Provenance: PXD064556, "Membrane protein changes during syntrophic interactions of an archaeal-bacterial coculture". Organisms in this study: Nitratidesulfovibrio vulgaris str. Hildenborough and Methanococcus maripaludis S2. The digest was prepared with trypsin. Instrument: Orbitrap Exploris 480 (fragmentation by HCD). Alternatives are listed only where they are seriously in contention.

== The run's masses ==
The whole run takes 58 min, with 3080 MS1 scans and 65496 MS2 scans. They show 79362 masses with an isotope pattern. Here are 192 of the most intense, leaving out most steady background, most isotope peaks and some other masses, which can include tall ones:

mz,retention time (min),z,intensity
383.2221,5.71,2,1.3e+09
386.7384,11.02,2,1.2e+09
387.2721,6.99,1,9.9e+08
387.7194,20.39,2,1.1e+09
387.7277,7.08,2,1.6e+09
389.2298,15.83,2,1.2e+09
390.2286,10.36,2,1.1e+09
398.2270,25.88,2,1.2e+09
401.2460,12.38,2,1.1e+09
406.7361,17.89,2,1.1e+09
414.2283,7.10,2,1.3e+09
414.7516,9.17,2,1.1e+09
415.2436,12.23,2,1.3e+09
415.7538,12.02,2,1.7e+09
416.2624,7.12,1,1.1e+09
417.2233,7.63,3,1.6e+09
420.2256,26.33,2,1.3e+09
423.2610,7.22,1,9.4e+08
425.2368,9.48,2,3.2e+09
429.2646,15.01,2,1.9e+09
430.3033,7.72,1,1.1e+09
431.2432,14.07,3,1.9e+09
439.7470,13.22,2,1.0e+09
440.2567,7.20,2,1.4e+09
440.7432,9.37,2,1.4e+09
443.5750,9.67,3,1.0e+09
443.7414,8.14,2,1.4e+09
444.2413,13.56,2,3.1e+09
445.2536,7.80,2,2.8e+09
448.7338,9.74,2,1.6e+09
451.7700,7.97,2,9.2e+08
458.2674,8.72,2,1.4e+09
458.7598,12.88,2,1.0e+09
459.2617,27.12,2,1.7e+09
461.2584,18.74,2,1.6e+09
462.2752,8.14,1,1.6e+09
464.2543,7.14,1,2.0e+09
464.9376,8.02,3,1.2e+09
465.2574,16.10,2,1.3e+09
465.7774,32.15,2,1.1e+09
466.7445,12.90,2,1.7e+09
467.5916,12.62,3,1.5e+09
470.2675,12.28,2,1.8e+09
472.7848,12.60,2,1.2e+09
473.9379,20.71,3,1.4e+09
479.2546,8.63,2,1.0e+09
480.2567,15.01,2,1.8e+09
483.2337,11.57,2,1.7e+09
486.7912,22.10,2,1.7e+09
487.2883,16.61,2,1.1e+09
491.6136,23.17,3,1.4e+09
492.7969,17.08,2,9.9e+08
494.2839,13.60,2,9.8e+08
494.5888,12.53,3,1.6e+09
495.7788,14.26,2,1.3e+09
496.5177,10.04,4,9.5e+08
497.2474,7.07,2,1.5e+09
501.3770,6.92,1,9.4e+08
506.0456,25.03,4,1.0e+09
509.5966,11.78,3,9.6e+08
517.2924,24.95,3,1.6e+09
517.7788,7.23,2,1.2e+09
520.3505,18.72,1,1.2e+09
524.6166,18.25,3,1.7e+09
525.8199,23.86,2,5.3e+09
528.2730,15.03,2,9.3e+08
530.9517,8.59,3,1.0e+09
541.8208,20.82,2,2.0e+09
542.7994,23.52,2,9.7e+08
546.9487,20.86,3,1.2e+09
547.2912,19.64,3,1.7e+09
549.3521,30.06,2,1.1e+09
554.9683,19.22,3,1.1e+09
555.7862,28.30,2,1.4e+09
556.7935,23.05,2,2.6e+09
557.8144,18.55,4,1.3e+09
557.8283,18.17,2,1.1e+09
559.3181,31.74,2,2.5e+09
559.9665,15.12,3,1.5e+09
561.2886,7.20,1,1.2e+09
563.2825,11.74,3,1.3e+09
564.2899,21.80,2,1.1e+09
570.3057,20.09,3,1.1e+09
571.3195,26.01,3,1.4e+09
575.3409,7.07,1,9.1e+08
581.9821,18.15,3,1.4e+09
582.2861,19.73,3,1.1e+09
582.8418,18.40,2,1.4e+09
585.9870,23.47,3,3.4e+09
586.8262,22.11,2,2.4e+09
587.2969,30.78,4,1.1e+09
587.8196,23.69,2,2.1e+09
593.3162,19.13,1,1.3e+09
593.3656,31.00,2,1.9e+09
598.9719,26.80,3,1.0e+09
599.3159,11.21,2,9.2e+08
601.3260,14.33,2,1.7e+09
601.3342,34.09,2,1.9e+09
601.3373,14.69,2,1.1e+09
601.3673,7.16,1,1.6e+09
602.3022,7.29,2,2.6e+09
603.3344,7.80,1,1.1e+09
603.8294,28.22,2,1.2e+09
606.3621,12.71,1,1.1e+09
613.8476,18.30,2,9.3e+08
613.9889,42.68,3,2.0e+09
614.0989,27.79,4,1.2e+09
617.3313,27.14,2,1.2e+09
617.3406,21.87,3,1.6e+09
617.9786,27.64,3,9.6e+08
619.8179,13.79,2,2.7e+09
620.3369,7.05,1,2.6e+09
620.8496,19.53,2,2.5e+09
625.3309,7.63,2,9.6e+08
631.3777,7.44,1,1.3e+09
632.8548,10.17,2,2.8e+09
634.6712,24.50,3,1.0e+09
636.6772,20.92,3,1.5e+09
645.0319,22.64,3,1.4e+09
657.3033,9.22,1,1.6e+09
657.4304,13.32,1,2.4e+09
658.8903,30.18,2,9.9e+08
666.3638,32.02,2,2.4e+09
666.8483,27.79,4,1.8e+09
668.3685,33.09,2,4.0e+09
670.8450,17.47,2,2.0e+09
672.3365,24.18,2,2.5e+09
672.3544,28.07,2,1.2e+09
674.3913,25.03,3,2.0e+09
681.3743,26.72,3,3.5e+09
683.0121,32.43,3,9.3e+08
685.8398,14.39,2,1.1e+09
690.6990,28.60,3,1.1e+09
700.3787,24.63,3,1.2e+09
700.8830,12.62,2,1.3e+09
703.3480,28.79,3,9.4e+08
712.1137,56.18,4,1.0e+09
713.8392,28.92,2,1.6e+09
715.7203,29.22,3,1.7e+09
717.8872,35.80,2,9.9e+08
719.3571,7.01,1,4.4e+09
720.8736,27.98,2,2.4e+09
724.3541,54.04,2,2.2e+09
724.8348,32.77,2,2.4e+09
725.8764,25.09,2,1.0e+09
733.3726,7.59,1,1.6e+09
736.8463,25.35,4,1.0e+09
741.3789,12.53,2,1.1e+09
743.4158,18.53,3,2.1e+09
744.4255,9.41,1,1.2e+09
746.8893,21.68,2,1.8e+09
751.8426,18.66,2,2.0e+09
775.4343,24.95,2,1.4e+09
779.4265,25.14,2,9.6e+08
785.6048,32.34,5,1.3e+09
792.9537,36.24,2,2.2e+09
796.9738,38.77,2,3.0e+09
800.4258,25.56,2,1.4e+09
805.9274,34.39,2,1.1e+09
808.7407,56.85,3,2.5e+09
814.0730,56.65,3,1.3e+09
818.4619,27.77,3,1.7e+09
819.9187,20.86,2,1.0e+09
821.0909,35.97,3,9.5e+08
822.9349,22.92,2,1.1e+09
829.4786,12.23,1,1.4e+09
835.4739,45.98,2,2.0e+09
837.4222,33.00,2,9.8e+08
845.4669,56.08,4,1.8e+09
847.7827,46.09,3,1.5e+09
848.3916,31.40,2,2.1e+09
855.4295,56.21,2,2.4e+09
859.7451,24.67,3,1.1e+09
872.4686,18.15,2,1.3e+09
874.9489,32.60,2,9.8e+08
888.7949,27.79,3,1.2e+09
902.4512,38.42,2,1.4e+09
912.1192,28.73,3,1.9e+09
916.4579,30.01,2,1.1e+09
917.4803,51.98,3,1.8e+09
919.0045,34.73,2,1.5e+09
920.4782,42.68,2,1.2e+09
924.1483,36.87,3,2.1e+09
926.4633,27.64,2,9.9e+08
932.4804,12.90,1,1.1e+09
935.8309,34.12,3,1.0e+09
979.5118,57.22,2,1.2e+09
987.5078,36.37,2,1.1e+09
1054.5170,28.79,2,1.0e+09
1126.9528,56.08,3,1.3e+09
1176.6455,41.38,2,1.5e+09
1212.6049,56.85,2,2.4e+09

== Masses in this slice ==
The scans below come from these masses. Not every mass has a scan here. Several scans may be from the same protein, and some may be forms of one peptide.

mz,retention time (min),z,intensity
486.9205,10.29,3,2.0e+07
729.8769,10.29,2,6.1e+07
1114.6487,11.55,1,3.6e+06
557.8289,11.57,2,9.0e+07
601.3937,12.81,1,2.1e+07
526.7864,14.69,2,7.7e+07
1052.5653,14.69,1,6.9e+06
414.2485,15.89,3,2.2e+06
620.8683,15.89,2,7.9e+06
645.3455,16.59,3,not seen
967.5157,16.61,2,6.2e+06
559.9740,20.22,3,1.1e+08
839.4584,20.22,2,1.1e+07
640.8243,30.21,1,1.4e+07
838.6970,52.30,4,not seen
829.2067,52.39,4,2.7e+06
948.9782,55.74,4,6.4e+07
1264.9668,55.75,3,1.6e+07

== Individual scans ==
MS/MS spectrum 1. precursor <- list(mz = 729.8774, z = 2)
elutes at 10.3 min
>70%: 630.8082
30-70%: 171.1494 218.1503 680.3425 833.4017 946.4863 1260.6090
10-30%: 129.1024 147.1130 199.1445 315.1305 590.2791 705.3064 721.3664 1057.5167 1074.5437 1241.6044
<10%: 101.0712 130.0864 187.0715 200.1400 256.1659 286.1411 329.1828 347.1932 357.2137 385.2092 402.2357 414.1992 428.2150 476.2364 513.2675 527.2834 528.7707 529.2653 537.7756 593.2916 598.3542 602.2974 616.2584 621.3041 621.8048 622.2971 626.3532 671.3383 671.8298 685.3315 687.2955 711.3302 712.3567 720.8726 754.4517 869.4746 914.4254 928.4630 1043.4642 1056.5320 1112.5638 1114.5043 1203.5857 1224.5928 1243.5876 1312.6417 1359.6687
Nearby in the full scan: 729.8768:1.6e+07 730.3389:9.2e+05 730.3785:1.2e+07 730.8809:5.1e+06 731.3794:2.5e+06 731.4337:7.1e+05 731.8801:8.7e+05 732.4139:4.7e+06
Likeliest peptide: VVGEQLKDNEEAK (near certain, 99%)
Interpreted peaks: {"630.8082": "y(11)²⁺", "1260.6090": "y(11)", "171.1494": "a(2)", "680.3425": "y(12)²⁺", "833.4017": "y(7)", "218.1503": "y(2)", "946.4863": "y(8)", "705.3064": "y(6)", "199.1445": "b(2)", "147.1130": "y(1)", "1074.5437": "y(9)", "129.1024": "y(1)-H2O", "590.2791": "y(5)", "1241.6044": "b(11)", "721.3664": "precursor-NH3²⁺", "315.1305": "int GEQ", "1057.5167": "y(9)-NH3", "256.1659": "b(3)", "130.0864": "y(1)-NH3", "720.8726": "precursor-H2O²⁺", "385.2092": "b(4)", "529.2653": "y(9)-NH3²⁺", "869.4746": "b(8)", "626.3532": "b(6)", "347.1932": "y(3)", "602.2974": "y(10)²⁺", "537.7756": "y(9)²⁺", "1112.5638": "b(10)", "513.2675": "b(5)", "1243.5876": "y(11)-NH3", "1312.6417": "b(12)", "528.7707": "y(9)-H2O²⁺", "622.2971": "y(11)-NH3²⁺", "414.1992": "int VGEQ", "187.0715": "int GE", "357.2137": "a(4)", "329.1828": "y(3)-H2O", "687.2955": "y(6)-H2O", "593.2916": "y(10)-H2O²⁺", "1203.5857": "y(10)", "671.3383": "y(12)-H2O²⁺", "428.2150": "int GEQL", "621.8048": "y(11)-H2O²⁺", "286.1411": "int VGE", "200.1400": "y(2)-H2O", "1056.5320": "y(9)-H2O", "101.0712": "immonium Q", "671.8298": "y(12)-NH3²⁺", "598.3542": "a(6)", "621.3041": "b(11)²⁺", "1359.6687": "y(12)", "754.4517": "b(7)", "476.2364": "y(4)"}

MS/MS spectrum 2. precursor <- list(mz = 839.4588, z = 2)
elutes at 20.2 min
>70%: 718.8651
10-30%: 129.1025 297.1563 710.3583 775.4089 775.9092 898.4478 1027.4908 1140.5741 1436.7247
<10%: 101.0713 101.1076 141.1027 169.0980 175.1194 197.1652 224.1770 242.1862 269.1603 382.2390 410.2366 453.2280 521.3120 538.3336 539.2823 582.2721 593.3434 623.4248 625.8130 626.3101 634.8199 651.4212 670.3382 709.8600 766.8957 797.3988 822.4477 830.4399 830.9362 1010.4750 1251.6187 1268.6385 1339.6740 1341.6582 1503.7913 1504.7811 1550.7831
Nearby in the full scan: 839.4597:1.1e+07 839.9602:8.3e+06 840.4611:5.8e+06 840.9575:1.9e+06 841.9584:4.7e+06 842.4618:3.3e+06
Likeliest peptide: KLPAQIETSKEFMR (near certain, 99%)
Interpreted peaks: {"718.8651": "y(12)²⁺", "1027.4908": "y(8)", "1436.7247": "y(12)", "297.1563": "int PAQ", "1140.5741": "y(9)", "775.9092": "y(13)²⁺+i", "775.4089": "y(13)²⁺", "898.4478": "y(7)", "830.9362": "precursor-NH3²⁺", "1268.6385": "y(10)", "670.3382": "y(11)²⁺", "626.3101": "y(10)-NH3²⁺", "634.8199": "y(10)²⁺", "797.3988": "y(6)", "1339.6740": "y(11)", "175.1194": "y(1)", "453.2280": "y(3)", "709.8600": "y(12)-H2O²⁺", "242.1862": "b(2)", "582.2721": "y(4)", "539.2823": "int PAQIE", "625.8130": "y(10)-H2O²⁺", "169.0980": "int PA", "141.1027": "int PA-CO", "101.0713": "immonium Q", "224.1770": "b(2)-H2O", "651.4212": "b(6)", "766.8957": "y(13)-NH3²⁺", "521.3120": "b(5)-NH3", "623.4248": "a(6)", "101.1076": "a(1)", "538.3336": "b(5)", "1503.7913": "b(13)"}

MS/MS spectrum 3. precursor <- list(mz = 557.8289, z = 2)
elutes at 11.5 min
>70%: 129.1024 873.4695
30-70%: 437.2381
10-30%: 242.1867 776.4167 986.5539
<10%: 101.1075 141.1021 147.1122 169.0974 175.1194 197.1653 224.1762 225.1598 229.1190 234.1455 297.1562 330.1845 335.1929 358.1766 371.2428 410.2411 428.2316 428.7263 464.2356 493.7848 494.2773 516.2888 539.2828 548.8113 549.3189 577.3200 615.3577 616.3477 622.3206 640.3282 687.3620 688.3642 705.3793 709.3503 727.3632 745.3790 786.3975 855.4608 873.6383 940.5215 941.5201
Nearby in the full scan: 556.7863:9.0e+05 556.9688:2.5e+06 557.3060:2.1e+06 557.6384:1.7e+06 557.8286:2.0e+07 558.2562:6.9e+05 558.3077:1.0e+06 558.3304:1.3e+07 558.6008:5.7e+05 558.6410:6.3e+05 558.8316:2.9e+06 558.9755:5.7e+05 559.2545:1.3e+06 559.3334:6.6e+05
Compared with scan 2, this peptide measures about 563.26 Da lighter. Shared peaks include that scan's b(2). Moved by the same mass: that scan's y(6) to 234.1455 (y(2) here), y(7) to 335.1929 (y(3) here), y(8) to 464.2356 (y(4) here), y(9) to 577.3200 (y(5) here), y(10) to 705.3793 (y(6) here).
Likeliest peptide: KLPAQIETSK (near certain, 99%)
Interpreted peaks: {"873.4695": "y(8)", "129.1024": "y(1)-H2O", "437.2381": "y(8)²⁺", "242.1867": "b(2)", "776.4167": "y(7)", "986.5539": "y(9)", "705.3793": "y(6)", "224.1762": "b(2)-H2O", "577.3200": "y(5)", "297.1562": "int PAQ", "464.2356": "y(4)", "539.2828": "int PAQIE", "855.4608": "y(8)-H2O", "335.1929": "y(3)", "493.7848": "y(9)²⁺", "169.0974": "int PA", "410.2411": "int LPAQ", "101.1075": "a(1)", "640.3282": "int PAQIET", "147.1122": "y(1)", "225.1598": "b(2)-NH3", "141.1021": "int PA-CO", "428.2316": "y(8)-H2O²⁺", "234.1455": "y(2)", "549.3189": "precursor-NH3²⁺", "428.7263": "y(8)-NH3²⁺", "687.3620": "y(6)-H2O"}

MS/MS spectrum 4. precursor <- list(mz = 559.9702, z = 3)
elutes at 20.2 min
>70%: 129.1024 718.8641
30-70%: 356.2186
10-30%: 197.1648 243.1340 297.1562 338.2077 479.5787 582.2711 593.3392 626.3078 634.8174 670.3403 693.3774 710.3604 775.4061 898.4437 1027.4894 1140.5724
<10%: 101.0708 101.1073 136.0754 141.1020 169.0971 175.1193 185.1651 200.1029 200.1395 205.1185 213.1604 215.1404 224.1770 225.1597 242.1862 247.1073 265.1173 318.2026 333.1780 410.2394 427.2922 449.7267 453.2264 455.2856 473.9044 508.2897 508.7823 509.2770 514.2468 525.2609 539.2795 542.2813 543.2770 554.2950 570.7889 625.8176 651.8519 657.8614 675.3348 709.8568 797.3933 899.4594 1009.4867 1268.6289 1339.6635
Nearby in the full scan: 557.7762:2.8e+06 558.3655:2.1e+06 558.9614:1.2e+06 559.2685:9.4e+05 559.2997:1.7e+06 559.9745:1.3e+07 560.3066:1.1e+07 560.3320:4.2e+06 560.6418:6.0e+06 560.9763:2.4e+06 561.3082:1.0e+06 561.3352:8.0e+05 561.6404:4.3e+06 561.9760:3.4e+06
The same neutral mass as scan 2, in a different charge state and at about the same time. Shared peaks include scan 2's y(8), y(9), y(10), y(10)²⁺, y(11), y(11)²⁺, y(12)²⁺ and y(13)²⁺.
Likeliest peptide: KLPAQIETSKEFMR (very likely, 90%)
Interpreted peaks: {"718.8641": "y(12)²⁺", "297.1562": "int PAQ", "479.5787": "y(12)³⁺", "1027.4894": "y(8)", "243.1340": "int IE", "1140.5724": "y(9)", "898.4437": "y(7)", "670.3403": "y(11)²⁺", "626.3078": "y(10)-NH3²⁺", "710.3604": "y(5)", "634.8174": "y(10)²⁺", "775.4061": "y(13)²⁺", "582.2711": "y(4)", "242.1862": "b(2)", "797.3933": "y(6)", "625.8176": "y(10)-H2O²⁺", "175.1193": "y(1)", "169.0971": "int PA", "410.2394": "int LPAQ", "453.2264": "y(3)", "709.8568": "y(12)-H2O²⁺", "215.1404": "int IE-CO", "141.1020": "int PA-CO", "539.2795": "int PAQIE", "224.1770": "b(2)-H2O", "101.0708": "immonium Q", "570.7889": "y(9)²⁺", "101.1073": "a(1)", "1268.6289": "y(10)", "225.1597": "b(2)-NH3", "200.1029": "int AQ", "449.7267": "y(7)²⁺", "1339.6635": "y(11)", "554.2950": "precursor-NH3³⁺", "514.2468": "y(8)²⁺", "1009.4867": "y(8)-H2O"}

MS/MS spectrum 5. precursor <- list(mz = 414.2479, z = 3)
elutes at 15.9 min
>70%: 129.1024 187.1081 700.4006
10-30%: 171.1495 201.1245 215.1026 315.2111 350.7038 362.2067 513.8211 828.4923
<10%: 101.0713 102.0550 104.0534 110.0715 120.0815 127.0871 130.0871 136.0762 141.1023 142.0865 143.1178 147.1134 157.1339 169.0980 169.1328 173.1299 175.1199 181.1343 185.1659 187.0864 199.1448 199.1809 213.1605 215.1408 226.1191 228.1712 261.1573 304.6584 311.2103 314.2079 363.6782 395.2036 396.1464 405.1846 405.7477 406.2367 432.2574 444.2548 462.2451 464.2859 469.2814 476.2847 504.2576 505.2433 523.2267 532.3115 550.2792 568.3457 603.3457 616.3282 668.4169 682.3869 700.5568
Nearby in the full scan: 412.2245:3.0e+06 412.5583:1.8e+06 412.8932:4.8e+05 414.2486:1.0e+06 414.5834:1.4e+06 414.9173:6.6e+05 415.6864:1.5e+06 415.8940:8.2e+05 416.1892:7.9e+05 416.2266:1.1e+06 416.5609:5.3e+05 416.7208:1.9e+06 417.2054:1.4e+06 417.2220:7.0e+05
Likeliest peptide: DVVVKPAGLTGGK (near certain, 99%)
Interpreted peaks: {"700.4006": "y(8)", "187.1081": "a(2)", "129.1024": "y(1)-H2O", "215.1026": "b(2)", "171.1495": "int VV-CO", "828.4923": "y(9)", "350.7038": "y(8)²⁺", "513.8211": "y(11)²⁺", "362.2067": "y(4)", "532.3115": "y(6)", "228.1712": "int VK", "147.1134": "y(1)", "169.0980": "int PA", "603.3457": "y(7)", "682.3869": "y(8)-H2O", "199.1448": "int VV", "406.2367": "y(9)-NH3²⁺", "464.2859": "y(10)²⁺", "261.1573": "y(3)", "130.0871": "y(1)-NH3", "405.7477": "y(9)-H2O²⁺", "226.1191": "int PAG", "141.1023": "int PA-CO", "215.1408": "int LT"}

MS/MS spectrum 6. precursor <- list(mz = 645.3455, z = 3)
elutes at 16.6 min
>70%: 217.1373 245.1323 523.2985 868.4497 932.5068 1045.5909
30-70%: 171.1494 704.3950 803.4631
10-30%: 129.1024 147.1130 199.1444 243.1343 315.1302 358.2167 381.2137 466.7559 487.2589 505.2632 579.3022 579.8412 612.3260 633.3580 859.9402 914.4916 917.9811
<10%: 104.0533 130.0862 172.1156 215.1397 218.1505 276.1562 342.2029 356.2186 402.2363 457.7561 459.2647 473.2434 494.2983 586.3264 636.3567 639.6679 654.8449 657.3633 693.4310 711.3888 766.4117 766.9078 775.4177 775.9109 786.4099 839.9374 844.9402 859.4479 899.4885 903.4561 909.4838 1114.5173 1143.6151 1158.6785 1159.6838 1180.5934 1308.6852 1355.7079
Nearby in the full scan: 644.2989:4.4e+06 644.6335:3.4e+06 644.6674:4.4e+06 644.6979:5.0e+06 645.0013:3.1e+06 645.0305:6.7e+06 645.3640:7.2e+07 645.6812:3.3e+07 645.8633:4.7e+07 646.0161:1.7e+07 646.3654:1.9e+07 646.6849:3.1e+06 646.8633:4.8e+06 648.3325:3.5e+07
Against scan 1, this peptide measures about 475.27 Da heavier. Shared peaks include that scan's b(2), y(1) and y(2). Shifted by that mass, divided by the ion's charge: scan 1's y(6) to 1180.5934 (y(10) here), y(7) to 1308.6852 (y(11) here), y(9)²⁺ to 775.4177 (y(13)²⁺ here), y(10)²⁺ to 839.9374 (y(14)²⁺ here), y(11)²⁺ to 868.4497 (y(15)²⁺ here).
Likeliest peptide: VVGEQLKDNEEAKIYAK (near certain, 99%)
Interpreted peaks: {"868.4497": "y(15)²⁺", "171.1494": "a(2)", "129.1024": "y(1)-H2O", "199.1444": "b(2)", "147.1130": "y(1)", "917.9811": "y(16)²⁺", "315.1302": "int GEQ", "612.3260": "y(16)³⁺", "381.2137": "y(3)", "859.9402": "y(15)-NH3²⁺", "579.3022": "y(15)³⁺", "639.6679": "precursor-NH3³⁺", "766.9078": "y(13)-NH3²⁺", "1180.5934": "y(10)", "654.8449": "y(11)²⁺", "711.3888": "y(12)²⁺", "494.2983": "y(4)", "218.1505": "y(2)", "130.0862": "y(1)-NH3", "1308.6852": "y(11)", "775.4177": "y(13)²⁺", "693.4310": "y(6)", "859.4479": "y(15)-H2O²⁺", "766.4117": "y(13)-H2O²⁺", "839.9374": "y(14)²⁺"}
Further peaks fit a co-eluting peptide: MLIEVAKTQEK/2 at m/z 645.36, with b(2) 245.1323, y(2) 276.1562, b(3) 358.2167, b(4) 487.2589, y(4) 505.2632, b(5) 586.3264, y(5) 633.3580, b(6) 657.3633, y(6) 704.3950, y(7) 803.4631, y(8) 932.5068, y(9) 1045.5909, b(10) 1143.6151, y(10) 1158.6785

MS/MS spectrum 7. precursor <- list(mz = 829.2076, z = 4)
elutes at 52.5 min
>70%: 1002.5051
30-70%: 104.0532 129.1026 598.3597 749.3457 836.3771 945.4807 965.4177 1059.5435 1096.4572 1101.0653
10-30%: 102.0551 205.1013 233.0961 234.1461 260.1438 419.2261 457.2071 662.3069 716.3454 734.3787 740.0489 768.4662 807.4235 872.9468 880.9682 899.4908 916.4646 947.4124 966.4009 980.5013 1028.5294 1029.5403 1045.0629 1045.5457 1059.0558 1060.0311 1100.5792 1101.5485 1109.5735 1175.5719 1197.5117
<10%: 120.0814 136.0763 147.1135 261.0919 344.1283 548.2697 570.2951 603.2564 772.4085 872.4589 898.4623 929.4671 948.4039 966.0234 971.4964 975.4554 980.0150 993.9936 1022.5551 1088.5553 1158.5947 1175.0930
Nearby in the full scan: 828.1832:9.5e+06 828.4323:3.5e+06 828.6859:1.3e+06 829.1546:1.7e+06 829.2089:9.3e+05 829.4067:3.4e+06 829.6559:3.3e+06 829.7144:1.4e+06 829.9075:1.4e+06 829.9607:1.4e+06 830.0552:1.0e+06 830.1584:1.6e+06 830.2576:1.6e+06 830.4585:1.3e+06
Likeliest peptide: IKPEIAVIGPESPLGVGASDLLEEMGIPTVGPK (toss-up, 60%); none of these (toss-up, 40%)
Interpreted peaks: {"129.1026": "y(1)-H2O", "598.3597": "y(6)", "104.0532": "immonium M", "768.4662": "y(8)", "899.4908": "y(9)", "102.0551": "immonium E", "1028.5294": "y(10)", "147.1135": "y(1)", "898.4623": "y(18)-NH3²⁺", "1022.5551": "b(21)²⁺", "966.0234": "b(20)²⁺", "570.2951": "y(11)-H2O²⁺"}
Further peaks fit a co-eluting peptide: KMPMDIISLEVERAFENITMESSNENASK/4 at m/z 829.15, with y(2) 234.1461, b(2) 260.1438, y(4) 419.2261, b(5) 603.2564, y(6) 662.3069, b(6) 716.3454, b(8) 916.4646, y(9) 965.4177, b(9) 1029.5403, y(10) 1096.4572

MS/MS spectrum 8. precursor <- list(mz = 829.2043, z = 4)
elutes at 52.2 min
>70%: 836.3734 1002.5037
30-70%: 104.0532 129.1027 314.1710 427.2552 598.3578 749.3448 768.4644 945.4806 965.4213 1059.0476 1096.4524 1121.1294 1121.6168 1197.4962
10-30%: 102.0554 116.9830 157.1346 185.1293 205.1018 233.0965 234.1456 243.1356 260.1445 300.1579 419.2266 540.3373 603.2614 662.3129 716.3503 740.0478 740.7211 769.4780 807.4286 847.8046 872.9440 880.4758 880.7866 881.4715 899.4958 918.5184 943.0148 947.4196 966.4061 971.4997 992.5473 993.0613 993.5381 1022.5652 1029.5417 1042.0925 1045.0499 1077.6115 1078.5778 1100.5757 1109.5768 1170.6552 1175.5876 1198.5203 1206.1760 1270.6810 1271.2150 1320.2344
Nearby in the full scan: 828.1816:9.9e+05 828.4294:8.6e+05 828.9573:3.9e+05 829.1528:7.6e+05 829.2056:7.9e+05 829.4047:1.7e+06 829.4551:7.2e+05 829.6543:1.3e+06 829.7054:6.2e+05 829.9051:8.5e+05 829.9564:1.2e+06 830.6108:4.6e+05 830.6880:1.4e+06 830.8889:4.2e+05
Likeliest peptide: IKPEIAVIGPESPLGVGASDLLEEMGIPTVGPK (toss-up, 60%); none of these (toss-up, 40%)
Interpreted peaks: {"129.1027": "y(1)-H2O", "598.3578": "y(6)", "104.0532": "immonium M", "768.4644": "y(8)", "1270.6810": "y(12)", "1022.5652": "b(21)²⁺", "102.0554": "immonium E", "899.4958": "y(9)"}
Further peaks fit a co-eluting peptide: KMPMDIISLEVERAFENITMESSNENASK/4 at m/z 829.15, with y(2) 234.1456, b(2) 260.1445, y(4) 419.2266, b(5) 603.2614, y(6) 662.3129, b(6) 716.3503, y(7) 749.3448, y(8) 836.3734, y(9) 965.4213

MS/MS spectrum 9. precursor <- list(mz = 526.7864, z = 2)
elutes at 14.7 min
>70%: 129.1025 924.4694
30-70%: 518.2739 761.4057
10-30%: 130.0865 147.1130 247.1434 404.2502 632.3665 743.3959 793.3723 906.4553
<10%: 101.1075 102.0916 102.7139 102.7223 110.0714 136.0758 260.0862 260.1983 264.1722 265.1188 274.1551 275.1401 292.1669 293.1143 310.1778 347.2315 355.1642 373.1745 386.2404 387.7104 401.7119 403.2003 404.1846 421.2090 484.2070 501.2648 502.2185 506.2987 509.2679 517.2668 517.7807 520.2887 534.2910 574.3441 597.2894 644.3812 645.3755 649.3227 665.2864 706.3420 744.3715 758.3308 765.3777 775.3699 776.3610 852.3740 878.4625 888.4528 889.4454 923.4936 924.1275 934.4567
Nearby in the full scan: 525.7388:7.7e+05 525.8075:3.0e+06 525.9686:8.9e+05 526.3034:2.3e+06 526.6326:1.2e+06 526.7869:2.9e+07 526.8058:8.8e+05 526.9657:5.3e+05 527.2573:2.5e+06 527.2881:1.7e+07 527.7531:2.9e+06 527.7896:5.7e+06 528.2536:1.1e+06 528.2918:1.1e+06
Likeliest peptide: KYEIDGSLK (near certain, 99%)
Interpreted peaks: {"129.1025": "y(1)-H2O", "924.4694": "y(8)", "761.4057": "y(7)", "518.2739": "precursor-NH3²⁺", "147.1130": "y(1)", "404.2502": "y(4)", "632.3665": "y(6)", "130.0865": "y(1)-NH3", "743.3959": "y(7)-H2O", "906.4553": "b(8)", "793.3723": "b(7)", "136.0758": "immonium Y", "260.1983": "y(2)", "292.1669": "b(2)", "649.3227": "b(5)", "275.1401": "b(2)-NH3", "101.1075": "a(1)", "888.4528": "b(8)-H2O", "775.3699": "b(7)-H2O", "517.7807": "precursor-H2O²⁺", "421.2090": "b(3)", "878.4625": "a(8)", "293.1143": "int YE", "274.1551": "b(2)-H2O", "404.1846": "b(3)-NH3", "347.2315": "y(3)", "403.2003": "b(3)-H2O", "706.3420": "b(6)", "534.2910": "b(4)", "776.3610": "b(7)-NH3", "386.2404": "y(4)-H2O", "506.2987": "a(4)", "744.3715": "y(7)-NH3", "517.2668": "b(4)-NH3", "265.1188": "int YE-CO", "264.1722": "a(2)", "889.4454": "b(8)-NH3", "501.2648": "y(5)-H2O", "373.1745": "int IDGS", "260.0862": "int DGS", "765.3777": "a(7)"}

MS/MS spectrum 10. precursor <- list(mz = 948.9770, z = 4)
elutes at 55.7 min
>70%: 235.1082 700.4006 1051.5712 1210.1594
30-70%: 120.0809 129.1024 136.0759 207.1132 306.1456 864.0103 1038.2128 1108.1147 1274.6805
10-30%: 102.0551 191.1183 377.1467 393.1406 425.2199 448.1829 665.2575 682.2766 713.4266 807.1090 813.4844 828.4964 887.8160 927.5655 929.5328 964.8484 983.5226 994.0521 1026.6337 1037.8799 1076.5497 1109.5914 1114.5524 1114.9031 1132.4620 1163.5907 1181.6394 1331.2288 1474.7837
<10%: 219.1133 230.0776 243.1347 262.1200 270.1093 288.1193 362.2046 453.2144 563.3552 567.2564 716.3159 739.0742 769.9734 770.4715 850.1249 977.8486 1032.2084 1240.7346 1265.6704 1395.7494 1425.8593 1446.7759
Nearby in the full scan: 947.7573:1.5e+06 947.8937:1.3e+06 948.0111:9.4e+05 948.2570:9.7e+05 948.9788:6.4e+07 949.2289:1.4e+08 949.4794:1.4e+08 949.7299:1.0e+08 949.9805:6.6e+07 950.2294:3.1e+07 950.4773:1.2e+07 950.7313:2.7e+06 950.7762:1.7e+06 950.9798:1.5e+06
Against scan 5, this peptide measures about 2552.16 Da heavier. Recurring here: scan 5's y(4), y(8) and y(9).
Likeliest peptide: YAAFNDYGTELEGFIDEMTSLGKDVVVKPAGLTGGK (near certain, 99%)
Interpreted peaks: {"700.4006": "y(8)", "1051.5712": "y(21)²⁺", "235.1082": "b(2)", "1210.1594": "y(24)²⁺", "306.1456": "b(3)", "120.0809": "immonium F", "1108.1147": "y(22)²⁺", "1274.6805": "y(25)²⁺", "136.0759": "immonium Y", "207.1132": "a(2)", "864.0103": "y(18)²⁺", "129.1024": "y(1)-H2O", "1038.2128": "y(30)³⁺+i", "828.4964": "y(9)", "929.5328": "y(19)²⁺", "994.0521": "y(20)²⁺", "1331.2288": "y(26)²⁺", "983.5226": "y(29)³⁺", "927.5655": "y(10)", "813.4844": "y(17)²⁺", "1181.6394": "y(23)²⁺", "425.2199": "a(4)", "713.4266": "y(15)²⁺", "665.2575": "b(6)-NH3", "682.2766": "b(6)", "377.1467": "int FND", "1132.4620": "b(10)", "448.1829": "int AFND", "1026.6337": "y(11)", "1474.7837": "y(29)²⁺", "191.1183": "int AF-CO", "807.1090": "y(24)³⁺", "102.0551": "immonium E", "1037.8799": "y(30)³⁺", "887.8160": "y(26)³⁺", "393.1406": "int NDY", "770.4715": "y(16)²⁺+i", "270.1093": "int GTE-H2O", "1395.7494": "y(27)²⁺", "230.0776": "int ND", "850.1249": "y(25)³⁺", "453.2144": "b(4)", "288.1193": "int GTE", "739.0742": "y(22)³⁺", "243.1347": "int EL", "1240.7346": "y(13)", "362.2046": "y(4)", "769.9734": "y(16)²⁺", "563.3552": "y(12)²⁺", "262.1200": "int FN", "567.2564": "b(5)", "219.1133": "int AF", "1265.6704": "y(25)-H2O²⁺", "1425.8593": "y(15)"}

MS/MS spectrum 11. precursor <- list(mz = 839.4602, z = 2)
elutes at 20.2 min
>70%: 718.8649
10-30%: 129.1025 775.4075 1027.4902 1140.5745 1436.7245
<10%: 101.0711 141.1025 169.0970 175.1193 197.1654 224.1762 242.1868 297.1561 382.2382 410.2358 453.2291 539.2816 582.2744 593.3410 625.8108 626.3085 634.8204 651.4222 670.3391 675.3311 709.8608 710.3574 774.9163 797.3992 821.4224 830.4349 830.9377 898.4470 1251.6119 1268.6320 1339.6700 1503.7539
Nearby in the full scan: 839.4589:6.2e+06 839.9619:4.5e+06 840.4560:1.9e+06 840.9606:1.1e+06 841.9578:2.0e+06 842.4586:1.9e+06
Same precursor as scan 2 and at about the same time. Shared peaks include that scan's y(9), y(10), y(10)²⁺, y(11), y(11)²⁺, y(12), y(12)²⁺ and y(13)²⁺.
Likeliest peptide: KLPAQIETSKEFMR (near certain, 99%)
Interpreted peaks: {"718.8649": "y(12)²⁺", "1436.7245": "y(12)", "1027.4902": "y(8)", "1140.5745": "y(9)", "775.4075": "y(13)²⁺", "297.1561": "int PAQ", "830.9377": "precursor-NH3²⁺", "898.4470": "y(7)", "634.8204": "y(10)²⁺", "1268.6320": "y(10)", "670.3391": "y(11)²⁺", "1339.6700": "y(11)", "175.1193": "y(1)", "709.8608": "y(12)-H2O²⁺", "626.3085": "y(10)-NH3²⁺", "797.3992": "y(6)", "453.2291": "y(3)", "625.8108": "y(10)-H2O²⁺", "242.1868": "b(2)", "582.2744": "y(4)", "539.2816": "int PAQIE", "169.0970": "int PA", "224.1762": "b(2)-H2O", "101.0711": "immonium Q", "1251.6119": "y(10)-NH3", "651.4222": "b(6)", "141.1025": "int PA-CO"}

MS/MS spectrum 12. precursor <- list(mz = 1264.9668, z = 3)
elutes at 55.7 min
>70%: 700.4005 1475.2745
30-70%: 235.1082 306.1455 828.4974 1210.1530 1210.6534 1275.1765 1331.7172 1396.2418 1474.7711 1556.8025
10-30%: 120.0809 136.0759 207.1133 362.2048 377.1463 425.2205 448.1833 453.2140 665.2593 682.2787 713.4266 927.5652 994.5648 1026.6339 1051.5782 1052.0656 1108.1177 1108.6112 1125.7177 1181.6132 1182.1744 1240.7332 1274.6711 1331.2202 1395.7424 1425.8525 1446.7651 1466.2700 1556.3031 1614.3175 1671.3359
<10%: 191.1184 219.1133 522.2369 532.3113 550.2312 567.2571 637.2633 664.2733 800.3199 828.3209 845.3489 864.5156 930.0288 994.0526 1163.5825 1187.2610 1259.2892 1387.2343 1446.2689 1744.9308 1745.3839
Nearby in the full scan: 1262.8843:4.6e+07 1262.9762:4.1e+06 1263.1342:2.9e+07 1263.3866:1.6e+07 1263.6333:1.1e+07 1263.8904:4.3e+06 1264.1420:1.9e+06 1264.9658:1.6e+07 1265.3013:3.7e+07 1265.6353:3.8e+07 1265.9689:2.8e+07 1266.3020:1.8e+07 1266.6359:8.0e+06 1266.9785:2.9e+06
Same neutral mass as scan 10, in a different charge state and at about the same time. The peaks in common include that scan's y(15)²⁺, y(20)²⁺, y(22)²⁺, y(24)²⁺, y(25)²⁺, y(26)²⁺, y(27)²⁺ and y(29)²⁺.
Likeliest peptide: YAAFNDYGTELEGFIDEMTSLGKDVVVKPAGLTGGK (near certain, 99%)
Interpreted peaks: {"1475.2745": "y(29)²⁺+i", "700.4005": "y(8)", "1210.6534": "y(24)²⁺+i", "306.1455": "b(3)", "1331.7172": "y(26)²⁺+i", "235.1082": "b(2)", "1275.1765": "y(25)²⁺+i", "1556.8025": "y(30)²⁺+i", "1210.1530": "y(24)²⁺", "1396.2418": "y(27)²⁺+i", "1474.7711": "y(29)²⁺", "828.4974": "y(9)", "1446.7651": "y(28)²⁺+i", "1274.6711": "y(25)²⁺", "682.2787": "b(6)", "665.2593": "b(6)-NH3", "1331.2202": "y(26)²⁺", "136.0759": "immonium Y", "207.1133": "a(2)", "425.2205": "a(4)", "1108.6112": "y(22)²⁺+i", "448.1833": "int AFND", "927.5652": "y(10)", "1466.2700": "y(29)-NH3²⁺", "1395.7424": "y(27)²⁺", "1026.6339": "y(11)", "120.0809": "immonium F", "1425.8525": "y(15)", "377.1463": "int FND", "1556.3031": "y(30)²⁺", "1240.7332": "y(13)", "453.2140": "b(4)", "1108.1177": "y(22)²⁺", "362.2048": "y(4)", "713.4266": "y(15)²⁺", "1446.2689": "y(28)²⁺", "532.3113": "y(6)", "1259.2892": "precursor-NH3³⁺", "567.2571": "b(5)", "828.3209": "b(7)-NH3", "845.3489": "b(7)", "191.1184": "int AF-CO", "994.0526": "y(20)²⁺", "550.2312": "b(5)-NH3", "664.2733": "b(6)-H2O", "1387.2343": "y(27)-NH3²⁺", "219.1133": "int AF"}

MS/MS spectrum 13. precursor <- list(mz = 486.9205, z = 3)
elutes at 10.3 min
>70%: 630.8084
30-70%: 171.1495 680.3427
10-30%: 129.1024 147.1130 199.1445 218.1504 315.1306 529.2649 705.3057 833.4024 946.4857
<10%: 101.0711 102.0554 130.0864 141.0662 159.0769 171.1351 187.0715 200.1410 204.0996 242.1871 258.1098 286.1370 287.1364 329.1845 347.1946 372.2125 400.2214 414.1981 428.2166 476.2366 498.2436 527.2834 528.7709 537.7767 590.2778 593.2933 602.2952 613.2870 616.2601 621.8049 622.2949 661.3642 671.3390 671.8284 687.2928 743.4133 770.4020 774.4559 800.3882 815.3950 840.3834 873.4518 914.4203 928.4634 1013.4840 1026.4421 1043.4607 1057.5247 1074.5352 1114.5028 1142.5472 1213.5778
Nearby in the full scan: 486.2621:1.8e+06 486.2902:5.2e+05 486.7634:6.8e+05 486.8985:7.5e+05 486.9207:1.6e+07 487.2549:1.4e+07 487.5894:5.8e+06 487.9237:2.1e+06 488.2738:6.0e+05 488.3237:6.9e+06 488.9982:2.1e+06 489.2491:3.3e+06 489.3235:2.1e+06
The same neutral mass as scan 1, at another charge and at about the same time. The peaks in common include that scan's y(6), y(7), y(8), y(9), y(9)²⁺, y(10)²⁺, y(11)²⁺ and y(12)²⁺.
Likeliest peptide: VVGEQLKDNEEAK (near certain, 99%)
Interpreted peaks: {"630.8084": "y(11)²⁺", "171.1495": "a(2)", "680.3427": "y(12)²⁺", "833.4024": "y(7)", "218.1504": "y(2)", "705.3057": "y(6)", "315.1306": "int GEQ", "199.1445": "b(2)", "946.4857": "y(8)", "129.1024": "y(1)-H2O", "147.1130": "y(1)", "529.2649": "y(9)-NH3²⁺", "528.7709": "y(9)-H2O²⁺", "187.0715": "int GE", "537.7767": "y(9)²⁺", "101.0711": "immonium Q", "590.2778": "y(5)", "622.2949": "y(11)-NH3²⁺", "130.0864": "y(1)-NH3", "671.3390": "y(12)-H2O²⁺", "428.2166": "int GEQL", "602.2952": "y(10)²⁺", "671.8284": "y(12)-NH3²⁺", "159.0769": "int GE-CO", "621.8049": "y(11)-H2O²⁺", "687.2928": "y(6)-H2O", "1074.5352": "y(9)", "102.0554": "immonium E", "1057.5247": "y(9)-NH3", "593.2933": "y(10)-H2O²⁺", "347.1946": "y(3)", "414.1981": "int VGEQ", "329.1845": "y(3)-H2O", "258.1098": "int EQ", "200.1410": "y(2)-H2O", "242.1871": "int LK", "476.2366": "y(4)", "815.3950": "y(7)-H2O"}

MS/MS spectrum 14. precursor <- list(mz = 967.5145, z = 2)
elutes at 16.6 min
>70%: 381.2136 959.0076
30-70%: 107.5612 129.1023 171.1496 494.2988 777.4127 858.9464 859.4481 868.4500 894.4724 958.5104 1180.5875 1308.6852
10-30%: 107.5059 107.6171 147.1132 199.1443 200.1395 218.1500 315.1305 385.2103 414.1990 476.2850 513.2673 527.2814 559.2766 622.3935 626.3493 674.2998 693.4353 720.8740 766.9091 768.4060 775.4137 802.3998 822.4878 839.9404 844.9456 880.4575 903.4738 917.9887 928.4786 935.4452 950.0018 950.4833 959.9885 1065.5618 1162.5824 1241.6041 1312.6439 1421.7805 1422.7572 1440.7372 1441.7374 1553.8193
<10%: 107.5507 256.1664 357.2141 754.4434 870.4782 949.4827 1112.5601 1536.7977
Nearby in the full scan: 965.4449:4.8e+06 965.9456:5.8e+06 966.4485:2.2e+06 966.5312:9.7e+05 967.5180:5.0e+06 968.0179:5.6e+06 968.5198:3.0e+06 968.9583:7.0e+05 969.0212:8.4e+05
The same neutral mass as scan 6, at another charge and at about the same time. Shared peaks include that scan's y(4), y(6), y(10), y(11), y(13)²⁺, y(14)²⁺, y(15)²⁺ and y(16)²⁺.
Likeliest peptide: VVGEQLKDNEEAKIYAK (near certain, 99%)
Interpreted peaks: {"959.0076": "precursor-NH3²⁺", "381.2136": "y(3)", "868.4500": "y(15)²⁺", "958.5104": "precursor-H2O²⁺", "1180.5875": "y(10)", "894.4724": "b(16)²⁺", "129.1023": "y(1)-H2O", "1308.6852": "y(11)", "494.2988": "y(4)", "859.4481": "y(15)-H2O²⁺", "777.4127": "b(14)²⁺", "171.1496": "a(2)", "858.9464": "b(15)²⁺", "1312.6439": "b(12)", "626.3493": "b(6)", "513.2673": "b(5)", "199.1443": "b(2)", "315.1305": "int GEQ", "1553.8193": "b(14)", "1065.5618": "y(9)", "218.1500": "y(2)", "1421.7805": "y(12)", "693.4353": "y(6)", "1241.6041": "b(11)", "917.9887": "y(16)²⁺", "385.2103": "b(4)", "1441.7374": "b(13)+i", "1440.7372": "b(13)", "768.4060": "b(14)-H2O²⁺", "147.1132": "y(1)", "775.4137": "y(13)²⁺", "622.3935": "y(5)", "414.1990": "int VGEQ", "766.9091": "y(13)-NH3²⁺", "720.8740": "b(13)²⁺", "476.2850": "y(4)-H2O", "200.1395": "y(2)-H2O", "839.9404": "y(14)²⁺", "1162.5824": "y(10)-H2O", "754.4434": "b(7)", "1112.5601": "b(10)", "357.2141": "a(4)", "1536.7977": "b(14)-NH3", "256.1664": "b(3)"}

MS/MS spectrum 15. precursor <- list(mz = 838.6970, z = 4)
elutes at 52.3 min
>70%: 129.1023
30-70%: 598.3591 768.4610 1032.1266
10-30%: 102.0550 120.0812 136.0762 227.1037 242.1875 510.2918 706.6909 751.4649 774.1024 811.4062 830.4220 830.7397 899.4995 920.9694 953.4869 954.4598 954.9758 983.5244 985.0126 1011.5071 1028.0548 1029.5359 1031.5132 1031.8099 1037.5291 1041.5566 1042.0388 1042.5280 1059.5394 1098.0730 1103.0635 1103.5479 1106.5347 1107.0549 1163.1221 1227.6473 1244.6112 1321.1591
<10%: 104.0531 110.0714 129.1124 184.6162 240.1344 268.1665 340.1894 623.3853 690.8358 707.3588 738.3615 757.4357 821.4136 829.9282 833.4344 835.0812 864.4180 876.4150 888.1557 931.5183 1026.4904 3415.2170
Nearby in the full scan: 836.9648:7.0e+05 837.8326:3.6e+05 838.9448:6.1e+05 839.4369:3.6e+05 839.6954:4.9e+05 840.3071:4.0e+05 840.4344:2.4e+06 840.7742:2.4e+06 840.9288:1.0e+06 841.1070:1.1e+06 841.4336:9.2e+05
Likeliest peptide: IKPEIAVIGPESPLGVGASDLLEEMGIPTVGPK and a potassium ion in place of a proton (+37.956 Da), position not fixed by the fragments (toss-up, 40%); none of these (toss-up, 60%)
Interpreted peaks: {"129.1023": "y(1)-H2O", "598.3591": "y(6)", "768.4610": "y(8)", "1059.5394": "y(21)²⁺", "954.4598": "y(19)²⁺", "985.0126": "b(20)²⁺", "1041.5566": "b(21)²⁺", "1098.0730": "b(22)²⁺", "751.4649": "b(7)", "1103.0635": "y(22)²⁺", "242.1875": "b(2)", "899.4995": "y(9)", "510.2918": "int PEIAV", "1244.6112": "y(25)²⁺", "102.0550": "immonium E", "1321.1591": "b(26)²⁺", "1011.5071": "y(10)-NH3", "876.4150": "y(17)²⁺", "268.1665": "int IGP", "104.0531": "immonium M", "340.1894": "int PEI"}

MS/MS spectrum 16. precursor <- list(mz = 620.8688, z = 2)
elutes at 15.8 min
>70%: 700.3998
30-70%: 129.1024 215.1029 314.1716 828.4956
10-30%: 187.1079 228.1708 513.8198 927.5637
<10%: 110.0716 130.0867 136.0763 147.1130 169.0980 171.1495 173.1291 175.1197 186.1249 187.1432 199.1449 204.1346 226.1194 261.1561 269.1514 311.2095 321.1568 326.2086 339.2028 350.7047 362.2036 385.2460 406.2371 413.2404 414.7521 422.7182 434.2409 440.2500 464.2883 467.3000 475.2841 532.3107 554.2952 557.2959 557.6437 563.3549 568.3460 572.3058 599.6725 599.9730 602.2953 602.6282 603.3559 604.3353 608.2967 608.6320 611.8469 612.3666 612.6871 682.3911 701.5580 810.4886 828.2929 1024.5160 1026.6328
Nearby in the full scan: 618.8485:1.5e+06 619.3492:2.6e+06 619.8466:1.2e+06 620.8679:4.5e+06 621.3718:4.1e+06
Same neutral mass as scan 5, in a different charge state and at about the same time. Recurring here: that scan's y(3), y(4), y(6), y(8), y(8)²⁺, y(9), y(10)²⁺ and y(11)²⁺.
Likeliest peptide: DVVVKPAGLTGGK (near certain, 99%)
Interpreted peaks: {"700.3998": "y(8)", "314.1716": "b(3)", "215.1029": "b(2)", "828.4956": "y(9)", "129.1024": "y(1)-H2O", "927.5637": "y(10)", "187.1079": "a(2)", "513.8198": "y(11)²⁺", "228.1708": "int VK", "414.7521": "y(9)²⁺", "1026.6328": "y(11)", "413.2404": "b(4)", "362.2036": "y(4)", "147.1130": "y(1)", "261.1561": "y(3)", "171.1495": "int VV-CO", "682.3911": "y(8)-H2O", "532.3107": "y(6)", "563.3549": "y(12)²⁺", "464.2883": "y(10)²⁺", "199.1449": "int VV", "204.1346": "y(2)", "440.2500": "int PAGLT", "130.0867": "y(1)-NH3", "350.7047": "y(8)²⁺", "339.2028": "int PAGL", "810.4886": "y(9)-H2O", "385.2460": "a(4)", "186.1249": "y(2)-H2O", "226.1194": "int PAG", "406.2371": "y(9)-NH3²⁺", "169.0980": "int PA", "475.2841": "y(5)"}

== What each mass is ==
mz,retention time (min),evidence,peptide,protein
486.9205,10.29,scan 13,VVGEQLKDNEEAK,purD
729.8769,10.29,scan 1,VVGEQLKDNEEAK,purD
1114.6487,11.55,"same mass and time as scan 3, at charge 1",KLPAQIETSK,purD
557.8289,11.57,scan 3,KLPAQIETSK,purD
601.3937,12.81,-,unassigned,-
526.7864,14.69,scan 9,KYEIDGSLK,purD
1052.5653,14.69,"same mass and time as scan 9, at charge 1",KYEIDGSLK,purD
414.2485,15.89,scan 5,DVVVKPAGLTGGK,purD
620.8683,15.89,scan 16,DVVVKPAGLTGGK,purD
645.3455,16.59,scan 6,VVGEQLKDNEEAKIYAK,purD
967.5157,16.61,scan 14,VVGEQLKDNEEAKIYAK,purD
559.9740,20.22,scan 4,KLPAQIETSKEFMR,purD
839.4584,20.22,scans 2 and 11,KLPAQIETSKEFMR,purD
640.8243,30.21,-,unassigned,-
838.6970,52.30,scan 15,IKPEIAVIGPESPLGVGASDLLEEMGIPTVGPK + a potassium ion in place of a proton (+37.956 Da) (site open) (only a guess),"purD, if the peptide is right"
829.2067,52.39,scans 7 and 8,IKPEIAVIGPESPLGVGASDLLEEMGIPTVGPK (uncertain),"purD, if the peptide is right"
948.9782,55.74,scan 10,YAAFNDYGTELEGFIDEMTSLGKDVVVKPAGLTGGK,purD
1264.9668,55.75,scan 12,YAAFNDYGTELEGFIDEMTSLGKDVVVKPAGLTGGK,purD

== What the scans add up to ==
- Scans 1, 2, 3, 4, 5, 6, 9, 10, 11, 12, 13, 14 and 16: 7 peptides of Phosphoribosylamine--glycine ligase (purD, Q6M079). These scans cover residues 96-109, 114-158 and 162-178 of its 444 residues. Scans 7, 8 and 15 may belong here too.